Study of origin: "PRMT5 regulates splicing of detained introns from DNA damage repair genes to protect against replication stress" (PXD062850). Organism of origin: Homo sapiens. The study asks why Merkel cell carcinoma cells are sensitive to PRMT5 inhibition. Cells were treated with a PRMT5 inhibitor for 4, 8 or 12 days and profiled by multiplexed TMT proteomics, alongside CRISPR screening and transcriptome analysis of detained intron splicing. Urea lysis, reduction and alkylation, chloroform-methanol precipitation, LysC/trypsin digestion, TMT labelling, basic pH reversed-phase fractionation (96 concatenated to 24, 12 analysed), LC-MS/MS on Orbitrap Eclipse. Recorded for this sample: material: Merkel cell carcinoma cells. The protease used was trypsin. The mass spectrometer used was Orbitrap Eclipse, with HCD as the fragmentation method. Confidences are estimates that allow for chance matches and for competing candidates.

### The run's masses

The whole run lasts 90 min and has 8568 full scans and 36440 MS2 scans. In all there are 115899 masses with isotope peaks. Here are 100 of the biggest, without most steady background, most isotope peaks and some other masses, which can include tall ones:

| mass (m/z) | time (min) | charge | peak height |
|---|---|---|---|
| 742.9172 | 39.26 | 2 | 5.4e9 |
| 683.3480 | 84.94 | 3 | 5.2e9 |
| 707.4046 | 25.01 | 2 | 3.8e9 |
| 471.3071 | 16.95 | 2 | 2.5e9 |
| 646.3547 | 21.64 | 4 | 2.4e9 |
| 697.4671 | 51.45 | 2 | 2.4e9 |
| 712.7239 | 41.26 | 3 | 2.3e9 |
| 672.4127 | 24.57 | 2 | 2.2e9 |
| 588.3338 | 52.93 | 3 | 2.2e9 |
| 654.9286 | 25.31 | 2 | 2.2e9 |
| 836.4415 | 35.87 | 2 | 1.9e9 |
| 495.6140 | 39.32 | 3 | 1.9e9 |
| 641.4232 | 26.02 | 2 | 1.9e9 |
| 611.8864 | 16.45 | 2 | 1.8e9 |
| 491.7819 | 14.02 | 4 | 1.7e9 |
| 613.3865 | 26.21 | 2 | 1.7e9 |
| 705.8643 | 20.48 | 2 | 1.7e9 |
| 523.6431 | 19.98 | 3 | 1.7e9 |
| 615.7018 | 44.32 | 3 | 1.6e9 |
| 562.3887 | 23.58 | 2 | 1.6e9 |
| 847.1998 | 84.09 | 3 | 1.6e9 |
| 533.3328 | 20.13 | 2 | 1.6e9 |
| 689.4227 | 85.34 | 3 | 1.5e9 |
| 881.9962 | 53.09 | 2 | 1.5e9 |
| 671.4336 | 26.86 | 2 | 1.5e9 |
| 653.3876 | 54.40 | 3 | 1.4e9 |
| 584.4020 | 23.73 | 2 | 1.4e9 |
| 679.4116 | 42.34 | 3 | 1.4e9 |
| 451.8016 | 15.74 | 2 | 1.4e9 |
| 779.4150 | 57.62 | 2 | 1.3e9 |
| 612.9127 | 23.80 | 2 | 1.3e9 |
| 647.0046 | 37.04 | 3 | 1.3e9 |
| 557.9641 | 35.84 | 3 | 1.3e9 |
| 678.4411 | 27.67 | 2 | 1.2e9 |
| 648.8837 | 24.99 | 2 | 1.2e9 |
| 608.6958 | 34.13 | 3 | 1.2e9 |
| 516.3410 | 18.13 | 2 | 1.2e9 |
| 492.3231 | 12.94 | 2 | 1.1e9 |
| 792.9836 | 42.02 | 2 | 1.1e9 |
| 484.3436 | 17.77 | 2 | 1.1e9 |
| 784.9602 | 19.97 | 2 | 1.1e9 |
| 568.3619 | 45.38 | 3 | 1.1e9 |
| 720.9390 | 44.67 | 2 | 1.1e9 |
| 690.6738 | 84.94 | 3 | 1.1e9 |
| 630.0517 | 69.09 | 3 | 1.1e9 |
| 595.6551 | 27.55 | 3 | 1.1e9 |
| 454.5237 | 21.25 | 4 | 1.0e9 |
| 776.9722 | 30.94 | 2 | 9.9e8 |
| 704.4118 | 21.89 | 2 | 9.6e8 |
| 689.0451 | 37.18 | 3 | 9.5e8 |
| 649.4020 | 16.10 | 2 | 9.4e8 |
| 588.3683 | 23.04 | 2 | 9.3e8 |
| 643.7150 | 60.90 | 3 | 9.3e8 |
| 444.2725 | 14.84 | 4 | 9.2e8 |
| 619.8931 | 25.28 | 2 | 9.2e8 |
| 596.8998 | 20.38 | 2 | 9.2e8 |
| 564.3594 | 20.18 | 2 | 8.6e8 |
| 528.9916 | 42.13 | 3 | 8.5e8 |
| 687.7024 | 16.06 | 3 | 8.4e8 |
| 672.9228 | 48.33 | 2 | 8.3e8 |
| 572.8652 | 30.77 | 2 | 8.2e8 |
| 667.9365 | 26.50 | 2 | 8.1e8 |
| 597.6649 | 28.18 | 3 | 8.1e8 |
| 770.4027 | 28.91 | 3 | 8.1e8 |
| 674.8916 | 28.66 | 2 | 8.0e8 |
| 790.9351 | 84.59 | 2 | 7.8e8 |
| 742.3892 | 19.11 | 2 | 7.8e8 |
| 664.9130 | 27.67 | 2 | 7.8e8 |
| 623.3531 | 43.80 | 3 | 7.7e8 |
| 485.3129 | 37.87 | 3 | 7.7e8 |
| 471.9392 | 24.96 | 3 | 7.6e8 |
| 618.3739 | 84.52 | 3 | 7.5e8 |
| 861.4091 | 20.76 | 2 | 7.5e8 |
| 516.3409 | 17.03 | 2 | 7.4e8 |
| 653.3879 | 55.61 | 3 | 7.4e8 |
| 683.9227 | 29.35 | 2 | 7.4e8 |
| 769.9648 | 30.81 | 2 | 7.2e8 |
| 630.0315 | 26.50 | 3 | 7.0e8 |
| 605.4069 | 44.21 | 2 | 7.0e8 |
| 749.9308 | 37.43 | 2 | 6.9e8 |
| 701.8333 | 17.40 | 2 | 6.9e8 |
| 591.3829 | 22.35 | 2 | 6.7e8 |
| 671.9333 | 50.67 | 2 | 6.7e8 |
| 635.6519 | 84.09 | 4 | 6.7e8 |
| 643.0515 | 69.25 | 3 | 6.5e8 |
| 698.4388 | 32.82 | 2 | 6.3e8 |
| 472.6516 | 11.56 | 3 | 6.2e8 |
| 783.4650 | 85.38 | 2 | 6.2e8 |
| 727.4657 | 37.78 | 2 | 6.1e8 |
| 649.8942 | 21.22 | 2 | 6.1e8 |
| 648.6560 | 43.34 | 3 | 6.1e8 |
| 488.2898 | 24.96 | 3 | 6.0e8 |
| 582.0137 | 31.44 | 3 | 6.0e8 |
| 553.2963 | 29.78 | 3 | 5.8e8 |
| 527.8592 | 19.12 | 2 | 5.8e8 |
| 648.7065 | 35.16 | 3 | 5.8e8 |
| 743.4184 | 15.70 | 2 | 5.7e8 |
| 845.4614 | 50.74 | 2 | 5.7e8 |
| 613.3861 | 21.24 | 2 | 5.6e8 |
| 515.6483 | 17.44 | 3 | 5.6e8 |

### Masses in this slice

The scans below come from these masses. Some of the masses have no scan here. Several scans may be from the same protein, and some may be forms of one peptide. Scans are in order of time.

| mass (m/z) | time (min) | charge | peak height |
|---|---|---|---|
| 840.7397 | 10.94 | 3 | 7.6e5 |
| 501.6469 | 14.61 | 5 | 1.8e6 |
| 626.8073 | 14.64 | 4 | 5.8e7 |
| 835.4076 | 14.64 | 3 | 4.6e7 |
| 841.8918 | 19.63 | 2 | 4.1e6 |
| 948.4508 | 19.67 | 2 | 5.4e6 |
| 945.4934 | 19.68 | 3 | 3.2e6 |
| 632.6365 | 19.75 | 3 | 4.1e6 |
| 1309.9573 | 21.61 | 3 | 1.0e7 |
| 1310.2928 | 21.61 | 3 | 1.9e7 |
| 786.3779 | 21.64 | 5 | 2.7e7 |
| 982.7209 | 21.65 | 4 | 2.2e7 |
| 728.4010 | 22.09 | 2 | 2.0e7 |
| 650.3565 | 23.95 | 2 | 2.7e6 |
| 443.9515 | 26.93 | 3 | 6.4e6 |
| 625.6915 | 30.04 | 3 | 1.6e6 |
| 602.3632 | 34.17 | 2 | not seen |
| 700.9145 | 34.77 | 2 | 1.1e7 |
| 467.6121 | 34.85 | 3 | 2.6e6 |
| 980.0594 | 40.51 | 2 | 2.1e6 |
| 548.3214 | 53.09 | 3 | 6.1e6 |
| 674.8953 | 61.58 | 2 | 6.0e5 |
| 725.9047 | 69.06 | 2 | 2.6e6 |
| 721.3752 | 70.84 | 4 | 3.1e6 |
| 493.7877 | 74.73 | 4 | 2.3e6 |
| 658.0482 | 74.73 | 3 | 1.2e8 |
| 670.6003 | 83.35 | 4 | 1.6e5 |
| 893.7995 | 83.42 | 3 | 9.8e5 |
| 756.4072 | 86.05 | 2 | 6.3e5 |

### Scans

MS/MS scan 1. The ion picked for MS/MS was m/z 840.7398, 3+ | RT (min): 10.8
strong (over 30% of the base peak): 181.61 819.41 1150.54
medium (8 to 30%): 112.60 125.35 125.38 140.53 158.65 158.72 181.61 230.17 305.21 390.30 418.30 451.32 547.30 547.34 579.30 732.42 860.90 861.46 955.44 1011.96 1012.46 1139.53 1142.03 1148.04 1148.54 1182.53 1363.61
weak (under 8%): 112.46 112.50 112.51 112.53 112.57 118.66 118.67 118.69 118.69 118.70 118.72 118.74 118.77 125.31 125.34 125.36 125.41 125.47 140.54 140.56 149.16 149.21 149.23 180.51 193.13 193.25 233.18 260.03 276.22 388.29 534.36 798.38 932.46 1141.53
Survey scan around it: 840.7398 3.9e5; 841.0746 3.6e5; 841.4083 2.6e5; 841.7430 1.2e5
Rank 1: (tmtpro)-LEGQEEEEDNRDSSM(ox)K(tmtpro)
Match confidence: 90%
Could also be: none
Fragment assignments: cleaved tag 305.21 | a1 390.30 | b1 418.30 | y1 451.32 | y2-64 534.36 | y7-64(2+) 547.30 | b2 547.34 | y7(2+) 579.30 | b4 732.42 | precursor-64(3+) 819.41 | b5 861.46 | b9 1363.61

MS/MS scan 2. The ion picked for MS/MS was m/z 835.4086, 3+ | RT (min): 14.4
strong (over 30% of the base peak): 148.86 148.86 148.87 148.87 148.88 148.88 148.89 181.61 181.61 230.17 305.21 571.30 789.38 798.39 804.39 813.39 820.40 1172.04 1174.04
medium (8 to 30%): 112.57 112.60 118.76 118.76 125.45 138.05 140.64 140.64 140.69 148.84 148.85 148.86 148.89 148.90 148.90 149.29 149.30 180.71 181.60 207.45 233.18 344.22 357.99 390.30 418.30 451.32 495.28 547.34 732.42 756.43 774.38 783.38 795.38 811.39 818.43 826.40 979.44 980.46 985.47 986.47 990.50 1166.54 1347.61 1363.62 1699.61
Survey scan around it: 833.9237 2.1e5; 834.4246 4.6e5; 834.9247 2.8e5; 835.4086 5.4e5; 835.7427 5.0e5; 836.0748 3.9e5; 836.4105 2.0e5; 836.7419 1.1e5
Against scan 1, this peptide measures about 15.99 Da lighter. Recurring here: scan 1's b1, b2, b4, b9 and y1. Shifted by that mass, divided by the ion's charge: that scan's y7(2+) to 571.30.
Rank 1: (tmtpro)-LEGQEEEEDNRDSSMK(tmtpro)
Match confidence: 90%
Could also be: none
Fragment assignments: cleaved tag 305.21 | a1 390.30 | b1 418.30 | y1 451.32 | b2 547.34 | y7(2+) 571.30 | b4 732.42 | y4 756.43 | y14(2+) 979.44 | b6 990.50 | b9 1363.62

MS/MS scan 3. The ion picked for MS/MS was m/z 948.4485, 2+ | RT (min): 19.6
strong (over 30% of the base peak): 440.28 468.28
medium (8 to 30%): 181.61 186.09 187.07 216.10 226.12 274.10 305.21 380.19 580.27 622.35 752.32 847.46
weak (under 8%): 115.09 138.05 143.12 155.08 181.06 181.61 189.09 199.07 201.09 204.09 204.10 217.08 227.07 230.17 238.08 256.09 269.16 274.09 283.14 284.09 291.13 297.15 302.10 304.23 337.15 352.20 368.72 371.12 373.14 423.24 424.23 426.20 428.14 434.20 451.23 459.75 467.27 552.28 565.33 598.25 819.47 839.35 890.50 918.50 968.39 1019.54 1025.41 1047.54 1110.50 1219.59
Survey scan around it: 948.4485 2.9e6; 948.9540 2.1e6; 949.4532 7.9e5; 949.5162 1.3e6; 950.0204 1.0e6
Rank 1: (tmtpro)-YPGPQAEGDSEGLSQG
Match confidence: 99%
Could also be: none
Fragment assignments: int. PG 155.08 | y2-18 186.09 | y2-17 187.07 | int. SE-28 189.09 | int. SE-18 199.07 | int. AE 201.09 | y2 204.10 | int. SQ 216.10 | int. SE 217.08 | int. PQ 226.12 | y3-17 274.10 | int. GPQ 283.14 | int. EGD-18 284.09 | y3 291.13 | int. PQA 297.15 | int. EGD 302.10 | cleaved tag 305.21 | int. AEGD 373.14 | int. PGPQ 380.19 | int. PQAE 426.20 | a1 440.28 | int. PGPQA 451.23 | b1 468.28 | b2 565.33 | int. PGPQAE 580.27 | int. PQAEGD 598.25 | b3 622.35 | a5 819.47 | b5 847.46 | a6 890.50 | b6 918.50 | a7 1019.54 | b7 1047.54 | b9 1219.59

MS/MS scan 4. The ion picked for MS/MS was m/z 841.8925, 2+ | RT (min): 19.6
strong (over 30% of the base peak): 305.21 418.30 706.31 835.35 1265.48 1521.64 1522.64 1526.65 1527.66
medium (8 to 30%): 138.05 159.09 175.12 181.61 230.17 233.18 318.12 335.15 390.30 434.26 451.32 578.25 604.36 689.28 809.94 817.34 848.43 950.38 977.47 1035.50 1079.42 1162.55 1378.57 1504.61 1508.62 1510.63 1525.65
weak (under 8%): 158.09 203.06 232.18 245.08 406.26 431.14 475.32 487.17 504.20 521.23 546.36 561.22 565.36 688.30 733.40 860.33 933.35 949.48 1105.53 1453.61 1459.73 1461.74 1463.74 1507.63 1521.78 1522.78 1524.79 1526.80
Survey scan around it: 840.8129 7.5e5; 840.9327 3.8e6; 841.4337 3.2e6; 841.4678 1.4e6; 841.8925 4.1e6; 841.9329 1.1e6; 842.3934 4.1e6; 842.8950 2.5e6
Rank 1: (tmtpro)-LGEEDEQGWC(cam)R
Match confidence: 99%
Could also be: none
Fragment assignments: y1-17 158.09 | immonium W 159.09 | y1 175.12 | int. ED 245.08 | cleaved tag 305.21 | y2-17 318.12 | y2 335.15 | a1 390.30 | b1 418.30 | int. GEED 431.14 | b2 475.32 | y3-17 504.20 | y3 521.23 | y4-17 561.22 | y4 578.25 | b3 604.36 | y5-17 689.28 | y5 706.31 | b4 733.40 | y6-18 817.34 | y6 835.35 | b5 848.43 | y7-17 933.35 | a6 949.48 | y7 950.38 | b6 977.47 | y8 1079.42 | b7 1105.53 | b8 1162.55 | y10 1265.48

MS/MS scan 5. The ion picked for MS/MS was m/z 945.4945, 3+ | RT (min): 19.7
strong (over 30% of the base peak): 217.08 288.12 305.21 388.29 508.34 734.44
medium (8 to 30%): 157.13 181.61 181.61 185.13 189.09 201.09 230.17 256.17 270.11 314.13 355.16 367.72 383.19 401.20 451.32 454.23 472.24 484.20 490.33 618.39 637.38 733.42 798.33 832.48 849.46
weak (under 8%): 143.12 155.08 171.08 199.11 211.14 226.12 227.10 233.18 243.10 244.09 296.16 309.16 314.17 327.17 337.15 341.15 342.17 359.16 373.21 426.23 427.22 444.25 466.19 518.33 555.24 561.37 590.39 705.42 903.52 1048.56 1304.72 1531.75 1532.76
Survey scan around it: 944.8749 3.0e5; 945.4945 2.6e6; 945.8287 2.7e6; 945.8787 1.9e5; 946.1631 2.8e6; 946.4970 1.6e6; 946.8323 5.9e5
Rank 1: SEALAVDGAGK(tmtpro)PGAEEAQDPEGK(tmtpro)
Match confidence: 99%
Could also be: none
Fragment assignments: int. PG 155.08 | int. AL-28 157.13 | int. AL 185.13 | a2 189.09 | int. PE-28 199.11 | int. EA 201.09 | b2 217.08 | int. PGA 226.12 | int. PE 227.10 | int. QD 244.09 | int. ALA 256.17 | b3-18 270.11 | b3 288.12 | int. EAL-18 296.16 | cleaved tag 305.21 | int. EAL 314.17 | int. QDP 341.15 | int. PGAE 355.16 | y4(2+) 367.72 | a4 373.21 | b4-18 383.19 | b4 401.20 | a5 444.25 | y1 451.32 | b5-18 454.23 | b5 472.24 | int. PGAEE 484.20 | y2-18 490.33 | y2 508.34 | int. PGAEEA 555.24 | int. AGK(tmtpro) 561.37 | int. GAGK(tmtpro) 618.39 | y3 637.38 | y4 734.44 | y5 849.46 | y7 1048.56 | y12 1531.75 | y12 M+1 1532.76

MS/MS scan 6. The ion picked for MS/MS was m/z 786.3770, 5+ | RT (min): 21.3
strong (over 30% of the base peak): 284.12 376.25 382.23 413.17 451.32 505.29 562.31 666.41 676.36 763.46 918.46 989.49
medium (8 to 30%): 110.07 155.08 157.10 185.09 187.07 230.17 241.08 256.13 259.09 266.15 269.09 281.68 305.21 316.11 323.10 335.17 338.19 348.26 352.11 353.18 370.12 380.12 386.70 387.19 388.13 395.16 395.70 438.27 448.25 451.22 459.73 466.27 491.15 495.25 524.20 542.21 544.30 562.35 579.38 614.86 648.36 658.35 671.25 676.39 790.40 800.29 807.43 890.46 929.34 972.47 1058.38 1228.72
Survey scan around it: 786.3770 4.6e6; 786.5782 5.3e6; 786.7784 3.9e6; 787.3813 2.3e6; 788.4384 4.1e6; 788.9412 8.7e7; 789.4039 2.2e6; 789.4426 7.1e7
Rank 1: (tmtpro)-AEGNNQAPGEEEEEEEEATNTHPPASLPSQK(tmtpro)
Match confidence: 90%
Could also be: none
Fragment assignments: immonium H 110.07 | int. PG 155.08 | int. PS-28 157.10 | int. PS 185.09 | int. EG 187.07 | int. EE-18 241.08 | int. PAS 256.13 | int. EE 259.09 | int. PPA 266.15 | y2-17(2+) 281.68 | int. PGE 284.12 | cleaved tag 305.21 | int. GEE 316.11 | a1 348.26 | int. PPAS 353.18 | int. EEE-18 370.12 | b1 376.25 | y4(2+) 382.23 | int. EEE 388.13 | int. PGEE 413.17 | y1 451.32 | int. PPASL 466.27 | b2 505.29 | int. PGEEE 542.21 | b3-18 544.30 | b3 562.31 | y2-17 562.35 | y2 579.38 | y9(2+) 614.86 | a4 648.36 | b4-18 658.35 | y3 666.41 | int. PGEEEE 671.25 | b4 676.36 | y4 763.46 | b5 790.40 | a6 890.46 | b6 918.46 | b7-17 972.47 | b7 989.49 | y9 1228.72

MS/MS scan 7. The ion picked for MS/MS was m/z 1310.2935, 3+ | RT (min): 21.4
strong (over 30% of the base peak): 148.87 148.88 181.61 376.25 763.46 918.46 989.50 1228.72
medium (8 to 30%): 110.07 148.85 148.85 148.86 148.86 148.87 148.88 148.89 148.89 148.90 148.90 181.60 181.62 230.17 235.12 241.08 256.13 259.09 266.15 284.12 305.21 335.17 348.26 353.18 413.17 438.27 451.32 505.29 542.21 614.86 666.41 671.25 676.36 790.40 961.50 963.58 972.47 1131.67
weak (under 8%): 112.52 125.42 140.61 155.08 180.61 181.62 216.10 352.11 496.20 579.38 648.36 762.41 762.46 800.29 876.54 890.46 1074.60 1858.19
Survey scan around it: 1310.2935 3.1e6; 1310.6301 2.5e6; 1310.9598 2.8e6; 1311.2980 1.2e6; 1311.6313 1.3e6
Rank 1: (tmtpro)-AEGNNQAPGEEEEEEEEATNTHPPASLPSQK(tmtpro) selected as M+1
Match confidence: 90%
Could also be: none
Fragment assignments: immonium H 110.07 | int. PAS 256.13 | int. PPA 266.15 | int. PGE 284.12 | cleaved tag 305.21 | a1 348.26 | int. PPAS 353.18 | b1 376.25 | int. PGEE 413.17 | y1 451.32 | b2 505.29 | int. PGEEE 542.21 | y2 579.38 | y9(2+) 614.86 | a4 648.36 | y3 666.41 | int. PGEEEE 671.25 | b4 676.36 | a5 762.41 | y4 763.46 | b5 790.40 | y5 876.54 | a6 890.46 | b6 918.46 | a7 961.50 | y6 963.58 | b7-17 972.47 | b7 989.50 | y8 1131.67 | y9 1228.72

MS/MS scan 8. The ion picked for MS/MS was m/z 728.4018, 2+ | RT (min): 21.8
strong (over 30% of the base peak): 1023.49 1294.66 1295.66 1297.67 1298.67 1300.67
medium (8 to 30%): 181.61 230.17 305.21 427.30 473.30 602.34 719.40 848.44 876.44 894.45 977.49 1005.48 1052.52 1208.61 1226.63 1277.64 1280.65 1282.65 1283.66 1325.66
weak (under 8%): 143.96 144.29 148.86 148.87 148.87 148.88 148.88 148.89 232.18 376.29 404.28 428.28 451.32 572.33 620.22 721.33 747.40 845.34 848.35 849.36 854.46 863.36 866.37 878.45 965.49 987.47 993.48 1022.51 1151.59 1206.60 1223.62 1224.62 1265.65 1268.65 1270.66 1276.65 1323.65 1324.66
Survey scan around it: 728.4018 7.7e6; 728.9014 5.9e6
Rank 1: (tmtpro)-VSSFEEK(tmtpro) and a sodium ion in place of a proton (+21.982 Da), position not fixed by the fragments
Match confidence: 40%
Could also be: none
Fragment assignments: cleaved tag 305.21 | a1 376.29 | b1 404.28 | y1 451.32 | b2-18 473.30 | y2 602.34 | precursor-18(2+) 719.40 | b5 854.46 | y4 878.45 | y5 965.49 | a6 977.49 | b6-18 987.47 | b6 1005.48 | y6 1052.52

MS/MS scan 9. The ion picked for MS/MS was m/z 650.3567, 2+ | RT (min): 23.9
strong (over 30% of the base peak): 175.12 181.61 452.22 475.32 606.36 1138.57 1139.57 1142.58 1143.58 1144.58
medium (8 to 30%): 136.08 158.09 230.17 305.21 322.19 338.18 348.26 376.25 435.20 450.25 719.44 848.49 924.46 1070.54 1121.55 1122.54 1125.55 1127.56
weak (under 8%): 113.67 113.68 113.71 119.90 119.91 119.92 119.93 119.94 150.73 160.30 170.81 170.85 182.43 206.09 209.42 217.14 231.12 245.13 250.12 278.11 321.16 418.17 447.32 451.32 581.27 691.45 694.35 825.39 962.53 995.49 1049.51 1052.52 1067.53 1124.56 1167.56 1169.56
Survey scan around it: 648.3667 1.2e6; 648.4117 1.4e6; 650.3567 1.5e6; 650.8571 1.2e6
Rank 1: (tmtpro)-AVMLENYR
Match confidence: 99%
Could also be: none
Fragment assignments: immonium Y 136.08 | y1-17 158.09 | y1 175.12 | cleaved tag 305.21 | y2-17 321.16 | y2 338.18 | a1 348.26 | b1 376.25 | y3-17 435.20 | a2 447.32 | y3 452.22 | b2 475.32 | y4 581.27 | b3 606.36 | a4 691.45 | y5 694.35 | b4 719.44 | y6 825.39 | b5 848.49 | y7 924.46 | b6 962.53

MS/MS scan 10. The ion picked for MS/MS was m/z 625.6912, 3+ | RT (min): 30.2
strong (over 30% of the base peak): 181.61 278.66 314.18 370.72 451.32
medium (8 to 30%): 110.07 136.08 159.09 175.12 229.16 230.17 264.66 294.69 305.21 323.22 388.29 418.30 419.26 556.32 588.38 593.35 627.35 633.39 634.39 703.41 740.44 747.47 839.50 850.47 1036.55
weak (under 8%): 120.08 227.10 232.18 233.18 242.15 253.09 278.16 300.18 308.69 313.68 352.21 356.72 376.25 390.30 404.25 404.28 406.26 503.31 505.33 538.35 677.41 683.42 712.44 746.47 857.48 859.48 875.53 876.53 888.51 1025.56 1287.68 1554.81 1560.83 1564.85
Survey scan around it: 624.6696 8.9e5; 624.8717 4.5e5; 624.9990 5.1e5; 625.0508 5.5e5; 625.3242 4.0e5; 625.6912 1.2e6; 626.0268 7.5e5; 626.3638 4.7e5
Rank 1: (tmtpro)-NHALVWFDHK(tmtpro)
Match confidence: 99%
Could also be: none
Fragment assignments: immonium H 110.07 | immonium F 120.08 | immonium W 159.09 | int. DH 253.09 | b2(2+) 278.66 | y2(2+) 294.69 | cleaved tag 305.21 | b3(2+) 314.18 | y3(2+) 352.21 | b4(2+) 370.72 | b1 419.26 | y1 451.32 | b2 556.32 | y2 588.38 | b3 627.35 | y3 703.41 | a4 712.44 | b4 740.44 | b5 839.50 | y4 850.47 | y5 1036.55 | b8 1287.68

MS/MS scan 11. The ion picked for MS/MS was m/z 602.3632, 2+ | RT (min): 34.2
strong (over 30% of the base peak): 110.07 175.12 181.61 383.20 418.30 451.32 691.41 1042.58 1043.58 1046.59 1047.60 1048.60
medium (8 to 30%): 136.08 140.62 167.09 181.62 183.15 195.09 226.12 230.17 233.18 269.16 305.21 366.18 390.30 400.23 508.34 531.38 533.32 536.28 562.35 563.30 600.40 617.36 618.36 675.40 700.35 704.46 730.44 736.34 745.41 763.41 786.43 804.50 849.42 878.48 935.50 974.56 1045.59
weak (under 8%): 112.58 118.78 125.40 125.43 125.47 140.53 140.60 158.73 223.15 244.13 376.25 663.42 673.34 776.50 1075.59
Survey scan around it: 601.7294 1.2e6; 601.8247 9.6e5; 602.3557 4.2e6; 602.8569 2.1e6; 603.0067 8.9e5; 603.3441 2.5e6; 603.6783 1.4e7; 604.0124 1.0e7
Rank 1: (tmtpro)-ILC(cam)LPQR
Match confidence: 95%
Could also be: none
Fragment assignments: y1 175.12 | cleaved tag 305.21 | y3-17 383.20 | a1 390.30 | y3 400.23 | b1 418.30 | b2 531.38 | a3 663.42 | y5 673.34 | b3 691.41 | a4 776.50 | y6 786.43 | b4 804.50

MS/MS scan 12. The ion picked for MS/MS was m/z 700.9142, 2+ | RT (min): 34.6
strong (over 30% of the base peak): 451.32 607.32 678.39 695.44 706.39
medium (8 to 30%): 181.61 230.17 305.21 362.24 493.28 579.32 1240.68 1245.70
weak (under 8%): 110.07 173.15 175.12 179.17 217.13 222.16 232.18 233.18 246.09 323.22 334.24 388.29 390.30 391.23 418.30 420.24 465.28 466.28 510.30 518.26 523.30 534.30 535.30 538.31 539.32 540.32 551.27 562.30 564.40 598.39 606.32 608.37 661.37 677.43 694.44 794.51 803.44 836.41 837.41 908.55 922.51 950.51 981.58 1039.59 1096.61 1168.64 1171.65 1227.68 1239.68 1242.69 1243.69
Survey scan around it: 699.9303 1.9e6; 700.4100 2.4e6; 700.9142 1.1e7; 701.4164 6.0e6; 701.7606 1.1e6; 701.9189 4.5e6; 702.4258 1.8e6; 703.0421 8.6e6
Rank 1: (tmtpro)-GMNVPFK(tmtpro)
Match confidence: 99%
Could also be: none
Fragment assignments: int. MN 246.09 | cleaved tag 305.21 | a1 334.24 | b1 362.24 | y1 451.32 | a2 465.28 | b2 493.28 | a3 579.32 | y2 598.39 | b3 607.32 | y3-18 677.43 | a4 678.39 | y3 695.44 | b4 706.39 | y4 794.51 | b5 803.44 | y5 908.55 | a6 922.51 | b6 950.51 | y6 1039.59

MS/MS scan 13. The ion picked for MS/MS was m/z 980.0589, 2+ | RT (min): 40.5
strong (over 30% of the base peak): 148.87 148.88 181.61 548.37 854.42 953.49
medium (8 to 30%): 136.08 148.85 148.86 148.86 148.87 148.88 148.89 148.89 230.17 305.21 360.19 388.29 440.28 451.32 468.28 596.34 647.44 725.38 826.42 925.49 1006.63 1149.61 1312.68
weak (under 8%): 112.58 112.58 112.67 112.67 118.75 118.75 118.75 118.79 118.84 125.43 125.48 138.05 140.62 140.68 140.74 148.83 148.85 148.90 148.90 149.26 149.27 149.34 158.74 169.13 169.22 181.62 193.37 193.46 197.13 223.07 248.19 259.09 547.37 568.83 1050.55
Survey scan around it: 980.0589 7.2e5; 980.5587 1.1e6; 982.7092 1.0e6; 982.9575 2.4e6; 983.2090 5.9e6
Rank 1: (tmtpro)-YQEEVPVYVPK(tmtpro)
Match confidence: 99%
Could also be: none
Fragment assignments: immonium Y 136.08 | int. VP-28 169.13 | int. VP 197.13 | int. EE 259.09 | cleaved tag 305.21 | int. PVY 360.19 | a1 440.28 | y1 451.32 | b1 468.28 | y2 548.37 | b2 596.34 | y3 647.44 | b3 725.38 | a4 826.42 | b4 854.42 | a5 925.49 | b5 953.49 | y6 1006.63 | b6 1050.55 | b7 1149.61 | b8 1312.68

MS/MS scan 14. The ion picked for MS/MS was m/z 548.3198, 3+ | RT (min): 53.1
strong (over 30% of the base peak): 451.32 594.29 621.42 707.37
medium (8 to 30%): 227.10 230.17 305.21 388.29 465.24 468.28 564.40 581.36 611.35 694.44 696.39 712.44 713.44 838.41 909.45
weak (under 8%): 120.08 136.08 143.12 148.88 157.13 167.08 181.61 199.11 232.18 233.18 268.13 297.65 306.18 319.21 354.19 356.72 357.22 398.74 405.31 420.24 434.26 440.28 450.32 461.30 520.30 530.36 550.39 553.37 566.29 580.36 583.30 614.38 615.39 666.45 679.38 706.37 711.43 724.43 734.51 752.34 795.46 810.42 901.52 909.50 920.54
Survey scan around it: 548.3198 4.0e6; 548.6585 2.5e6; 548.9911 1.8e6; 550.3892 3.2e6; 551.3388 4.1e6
Rank 1: (tmtpro)-C(cam)ELMALGLK(tmtpro)
Match confidence: 99%
Could also be: none
Fragment assignments: cleaved tag 305.21 | y1 451.32 | b1 465.24 | y2 564.40 | a2 566.29 | b2 594.29 | y3 621.42 | a3 679.38 | b3 707.37 | y4 734.51 | a4 810.42 | b4 838.41 | b5 909.45

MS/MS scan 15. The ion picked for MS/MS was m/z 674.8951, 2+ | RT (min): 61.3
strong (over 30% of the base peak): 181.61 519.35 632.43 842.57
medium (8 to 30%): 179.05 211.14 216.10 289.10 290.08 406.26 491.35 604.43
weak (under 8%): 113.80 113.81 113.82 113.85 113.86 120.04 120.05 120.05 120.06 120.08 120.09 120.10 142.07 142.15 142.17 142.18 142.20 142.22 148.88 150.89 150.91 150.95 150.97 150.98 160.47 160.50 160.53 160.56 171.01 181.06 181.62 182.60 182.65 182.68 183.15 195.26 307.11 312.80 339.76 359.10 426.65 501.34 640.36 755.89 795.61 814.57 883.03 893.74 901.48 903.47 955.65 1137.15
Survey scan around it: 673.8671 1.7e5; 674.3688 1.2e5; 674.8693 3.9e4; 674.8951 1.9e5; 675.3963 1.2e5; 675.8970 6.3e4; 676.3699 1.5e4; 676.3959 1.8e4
Rank 1: (tmtpro)-TIIPLISQC(cam)
Match confidence: 99%
Could also be: none
Fragment assignments: y1 179.05 | int. IP-28 183.15 | int. IP 211.14 | int. SQ 216.10 | y2-18 289.10 | y2-17 290.08 | y2 307.11 | b1 406.26 | a2 491.35 | b2-18 501.34 | b2 519.35 | a3 604.43 | b3 632.43 | a5 814.57 | b5 842.57 | b6 955.65

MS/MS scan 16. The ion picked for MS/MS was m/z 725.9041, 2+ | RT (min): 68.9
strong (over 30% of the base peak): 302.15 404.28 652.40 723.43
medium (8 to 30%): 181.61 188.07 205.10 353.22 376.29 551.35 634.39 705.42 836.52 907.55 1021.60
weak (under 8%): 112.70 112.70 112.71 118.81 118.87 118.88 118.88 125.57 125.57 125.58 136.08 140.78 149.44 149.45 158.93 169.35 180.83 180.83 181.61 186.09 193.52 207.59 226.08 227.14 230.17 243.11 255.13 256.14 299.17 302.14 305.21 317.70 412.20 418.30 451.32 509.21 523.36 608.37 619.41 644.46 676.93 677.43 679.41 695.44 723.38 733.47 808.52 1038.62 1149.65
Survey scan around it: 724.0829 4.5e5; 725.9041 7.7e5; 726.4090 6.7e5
Rank 1: (tmtpro)-VFTAIANQPW
Match confidence: 99%
Could also be: none
Fragment assignments: int. AN 186.09 | y1 205.10 | int. NQ 243.11 | int. IAN 299.17 | y2 302.15 | cleaved tag 305.21 | a1 376.29 | b1 404.28 | y3-18 412.20 | a2 523.36 | b2 551.35 | b3-18 634.39 | b3 652.40 | a4 695.44 | b4-18 705.42 | b4 723.43 | a5 808.52 | b5 836.52 | b6 907.55 | b7 1021.60 | b8 1149.65

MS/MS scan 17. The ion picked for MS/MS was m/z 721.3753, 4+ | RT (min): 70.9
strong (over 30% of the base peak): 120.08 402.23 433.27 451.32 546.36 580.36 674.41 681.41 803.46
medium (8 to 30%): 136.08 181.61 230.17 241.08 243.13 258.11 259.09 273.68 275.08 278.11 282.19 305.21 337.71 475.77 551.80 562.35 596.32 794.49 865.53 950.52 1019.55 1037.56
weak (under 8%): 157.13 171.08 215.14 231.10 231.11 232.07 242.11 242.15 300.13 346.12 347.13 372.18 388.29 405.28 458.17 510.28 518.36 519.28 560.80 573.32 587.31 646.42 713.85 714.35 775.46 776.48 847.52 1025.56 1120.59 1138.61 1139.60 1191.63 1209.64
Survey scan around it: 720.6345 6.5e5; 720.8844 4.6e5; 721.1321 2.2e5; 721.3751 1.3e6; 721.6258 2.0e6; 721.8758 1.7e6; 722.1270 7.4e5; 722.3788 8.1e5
Rank 1: (tmtpro)-QLQEFSTAIEEYNC(cam)ALTEK(tmtpro)
Match confidence: 99%
Could also be: none
Fragment assignments: immonium F 120.08 | immonium Y 136.08 | int. LT 215.14 | int. TE 231.10 | int. C(cam)A 232.07 | int. EE-18 241.08 | int. LQ 242.15 | int. IE 243.13 | int. QE 258.11 | int. EE 259.09 | int. NC(cam) 275.08 | int. YN 278.11 | cleaved tag 305.21 | int. NC(cam)A 346.12 | int. IEE 372.18 | a1 405.28 | b1 433.27 | y1 451.32 | a2 518.36 | b2 546.36 | y2-18 562.35 | y2 580.36 | a3 646.42 | b3 674.41 | y3 681.41 | a4 775.46 | y4-18 776.48 | y4 794.49 | b4 803.46 | y5-18 847.52 | y5 865.53 | b5 950.52 | b6-18 1019.55 | y6 1025.56 | b6 1037.56 | b7-18 1120.59 | b7 1138.61 | y7 1139.60 | b8-18 1191.63 | b8 1209.64

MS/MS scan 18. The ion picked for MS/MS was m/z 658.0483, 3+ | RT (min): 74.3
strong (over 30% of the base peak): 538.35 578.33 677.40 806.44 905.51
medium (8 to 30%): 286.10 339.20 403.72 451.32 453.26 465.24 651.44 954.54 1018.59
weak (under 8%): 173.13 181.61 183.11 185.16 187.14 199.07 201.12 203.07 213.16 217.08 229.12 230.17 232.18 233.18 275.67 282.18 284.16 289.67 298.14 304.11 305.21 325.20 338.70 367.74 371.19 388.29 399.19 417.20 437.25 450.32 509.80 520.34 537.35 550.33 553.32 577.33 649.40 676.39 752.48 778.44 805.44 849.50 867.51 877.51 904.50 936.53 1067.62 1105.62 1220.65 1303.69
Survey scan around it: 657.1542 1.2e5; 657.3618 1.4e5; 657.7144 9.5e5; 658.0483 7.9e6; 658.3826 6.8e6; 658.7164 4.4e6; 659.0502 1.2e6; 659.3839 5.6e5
Rank 1: (tmtpro)-C(cam)IVEVISDTLSK(tmtpro)
Match confidence: 99%
Could also be: none
Fragment assignments: int. IS-28 173.13 | int. IS-18 183.11 | int. IV-28 185.16 | int. DT-18 199.07 | int. IS 201.12 | int. SD 203.07 | int. IV 213.16 | int. DT 217.08 | int. VE 229.12 | int. SDT-18 286.10 | int. SDT 304.11 | cleaved tag 305.21 | y4-18(2+) 367.74 | int. ISDT 417.20 | a1 437.25 | y1 451.32 | b1 465.24 | y2-18 520.34 | y2 538.35 | a2 550.33 | b2 578.33 | a3 649.40 | y3 651.44 | b3 677.40 | y4 752.48 | a4 778.44 | b4 806.44 | y5-18 849.50 | y5 867.51 | a5 877.51 | b5 905.51 | y6-18 936.53 | y6 954.54 | b6 1018.59 | y7 1067.62 | b7 1105.62 | b8 1220.65 | b9-18 1303.69

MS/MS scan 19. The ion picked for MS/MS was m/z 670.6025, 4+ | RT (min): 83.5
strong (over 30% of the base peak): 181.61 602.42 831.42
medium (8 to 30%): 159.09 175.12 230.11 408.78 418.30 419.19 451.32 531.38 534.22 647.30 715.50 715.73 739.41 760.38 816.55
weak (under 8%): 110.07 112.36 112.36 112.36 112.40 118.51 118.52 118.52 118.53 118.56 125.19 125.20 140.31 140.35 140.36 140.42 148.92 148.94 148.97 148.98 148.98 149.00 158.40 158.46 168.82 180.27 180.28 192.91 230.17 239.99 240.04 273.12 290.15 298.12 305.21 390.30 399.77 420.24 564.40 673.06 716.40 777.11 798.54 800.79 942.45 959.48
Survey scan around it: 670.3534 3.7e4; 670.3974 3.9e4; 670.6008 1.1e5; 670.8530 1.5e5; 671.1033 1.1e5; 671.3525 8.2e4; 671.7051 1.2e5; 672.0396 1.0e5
Rank 1: (tmtpro)-LLAITQEASDTSWQALIDEDR
Match confidence: 99%
Could also be: none
Fragment assignments: immonium W 159.09 | y1 175.12 | int. TQ 230.11 | y2-17 273.12 | y2 290.15 | cleaved tag 305.21 | a1 390.30 | b1 418.30 | y3 419.19 | b2 531.38 | y4 534.22 | b3 602.42 | y5 647.30 | b4 715.50 | y6 760.38 | b5-18 798.54 | b5 816.55 | y7 831.42 | y8-17 942.45 | y8 959.48

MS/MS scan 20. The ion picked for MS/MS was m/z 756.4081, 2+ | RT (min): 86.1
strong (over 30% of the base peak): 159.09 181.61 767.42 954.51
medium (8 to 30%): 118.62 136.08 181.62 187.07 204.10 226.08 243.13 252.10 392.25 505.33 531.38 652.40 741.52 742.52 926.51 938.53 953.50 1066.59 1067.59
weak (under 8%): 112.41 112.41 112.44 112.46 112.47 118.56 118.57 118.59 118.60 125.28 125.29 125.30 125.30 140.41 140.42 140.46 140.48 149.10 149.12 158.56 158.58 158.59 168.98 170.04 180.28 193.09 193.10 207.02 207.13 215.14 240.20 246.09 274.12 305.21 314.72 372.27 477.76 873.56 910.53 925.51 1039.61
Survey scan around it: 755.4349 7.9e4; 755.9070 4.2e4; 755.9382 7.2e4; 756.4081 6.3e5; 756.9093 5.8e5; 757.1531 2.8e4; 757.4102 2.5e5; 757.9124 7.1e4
Rank 1: (tmtpro)-SLFDWLLENA
Match confidence: 99%
Could also be: none
Fragment assignments: immonium W 159.09 | y2-17 187.07 | y2 204.10 | cleaved tag 305.21 | b1 392.25 | b2 505.33 | b3 652.40 | b4 767.42 | a5 925.51 | b5 953.50 | b6 1066.59

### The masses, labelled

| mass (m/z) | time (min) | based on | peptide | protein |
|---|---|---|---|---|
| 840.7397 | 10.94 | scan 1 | (tmtpro)-LEGQEEEEDNRDSSM(ox)K(tmtpro) | CHGA |
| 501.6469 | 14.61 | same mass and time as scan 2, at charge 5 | (tmtpro)-LEGQEEEEDNRDSSMK(tmtpro) | CHGA |
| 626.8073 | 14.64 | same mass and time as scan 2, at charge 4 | (tmtpro)-LEGQEEEEDNRDSSMK(tmtpro) | CHGA |
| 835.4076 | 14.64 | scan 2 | (tmtpro)-LEGQEEEEDNRDSSMK(tmtpro) | CHGA |
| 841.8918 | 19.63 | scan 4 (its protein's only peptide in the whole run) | (tmtpro)-LGEEDEQGWC(cam)R | PACSIN1 (rests on one peptide) |
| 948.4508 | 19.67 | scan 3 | (tmtpro)-YPGPQAEGDSEGLSQG | CHGA |
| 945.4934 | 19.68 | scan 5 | SEALAVDGAGK(tmtpro)PGAEEAQDPEGK(tmtpro) | CHGA |
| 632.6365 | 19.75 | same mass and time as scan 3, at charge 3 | (tmtpro)-YPGPQAEGDSEGLSQG | CHGA |
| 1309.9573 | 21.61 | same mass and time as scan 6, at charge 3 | (tmtpro)-AEGNNQAPGEEEEEEEEATNTHPPASLPSQK(tmtpro) | CHGA |
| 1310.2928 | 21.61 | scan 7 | (tmtpro)-AEGNNQAPGEEEEEEEEATNTHPPASLPSQK(tmtpro) selected as M+1 | CHGA |
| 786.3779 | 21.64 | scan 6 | (tmtpro)-AEGNNQAPGEEEEEEEEATNTHPPASLPSQK(tmtpro) | CHGA |
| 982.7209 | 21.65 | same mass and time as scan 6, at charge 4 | (tmtpro)-AEGNNQAPGEEEEEEEEATNTHPPASLPSQK(tmtpro) | CHGA |
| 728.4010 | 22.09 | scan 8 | (tmtpro)-VSSFEEK(tmtpro) with a sodium ion in place of a proton (+21.982 Da) (unlocalised) (only a guess) | MDH2, if the peptide is right |
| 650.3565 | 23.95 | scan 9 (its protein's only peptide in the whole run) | (tmtpro)-AVMLENYR | ZNF816 (rests on one peptide) |
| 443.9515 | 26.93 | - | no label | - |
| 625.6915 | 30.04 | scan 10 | (tmtpro)-NHALVWFDHK(tmtpro) | SLMAP |
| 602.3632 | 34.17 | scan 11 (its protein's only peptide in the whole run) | (tmtpro)-ILC(cam)LPQR | RBM41 (rests on one peptide) |
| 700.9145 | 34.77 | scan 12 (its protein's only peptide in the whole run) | (tmtpro)-GMNVPFK(tmtpro) | LAMTOR4 (rests on one peptide) |
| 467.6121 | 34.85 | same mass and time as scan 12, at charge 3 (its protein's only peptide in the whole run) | (tmtpro)-GMNVPFK(tmtpro) | LAMTOR4 (rests on one peptide) |
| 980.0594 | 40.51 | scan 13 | (tmtpro)-YQEEVPVYVPK(tmtpro) | ZW10 |
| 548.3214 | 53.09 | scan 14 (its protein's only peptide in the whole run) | (tmtpro)-C(cam)ELMALGLK(tmtpro) | SDE2 (rests on one peptide) |
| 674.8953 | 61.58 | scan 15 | (tmtpro)-TIIPLISQC(cam) | MDH2 |
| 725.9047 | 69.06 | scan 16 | (tmtpro)-VFTAIANQPW | PSMD5 |
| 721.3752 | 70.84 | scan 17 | (tmtpro)-QLQEFSTAIEEYNC(cam)ALTEK(tmtpro) | ZW10 |
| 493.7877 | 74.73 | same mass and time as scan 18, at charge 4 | (tmtpro)-C(cam)IVEVISDTLSK(tmtpro) | CHGA |
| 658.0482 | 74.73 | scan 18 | (tmtpro)-C(cam)IVEVISDTLSK(tmtpro) | CHGA |
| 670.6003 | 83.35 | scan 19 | (tmtpro)-LLAITQEASDTSWQALIDEDR | SLMAP |
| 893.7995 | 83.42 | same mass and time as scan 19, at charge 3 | (tmtpro)-LLAITQEASDTSWQALIDEDR | SLMAP |
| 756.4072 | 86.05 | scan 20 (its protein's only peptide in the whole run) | (tmtpro)-SLFDWLLENA | AKAP11 (rests on one peptide) |

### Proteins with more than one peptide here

- Scans 1, 2, 3, 5, 6, 7 and 18: 5 peptides of Chromogranin-A (CHGA, P10645). These scans cover residues 35-46, 163-209, 272-294 and 358-373 of its 457 residues.
- Scans 10 and 19: 2 peptides of Sarcolemmal membrane-associated protein (SLMAP, Q14BN4). These scans cover residues 54-63 and 192-212 of its 828 residues.
- Scans 13 and 17: 2 peptides of Centromere/kinetochore protein zw10 homolog (ZW10, O43264). These scans cover residues 111-129 and 709-719 of its 779 residues.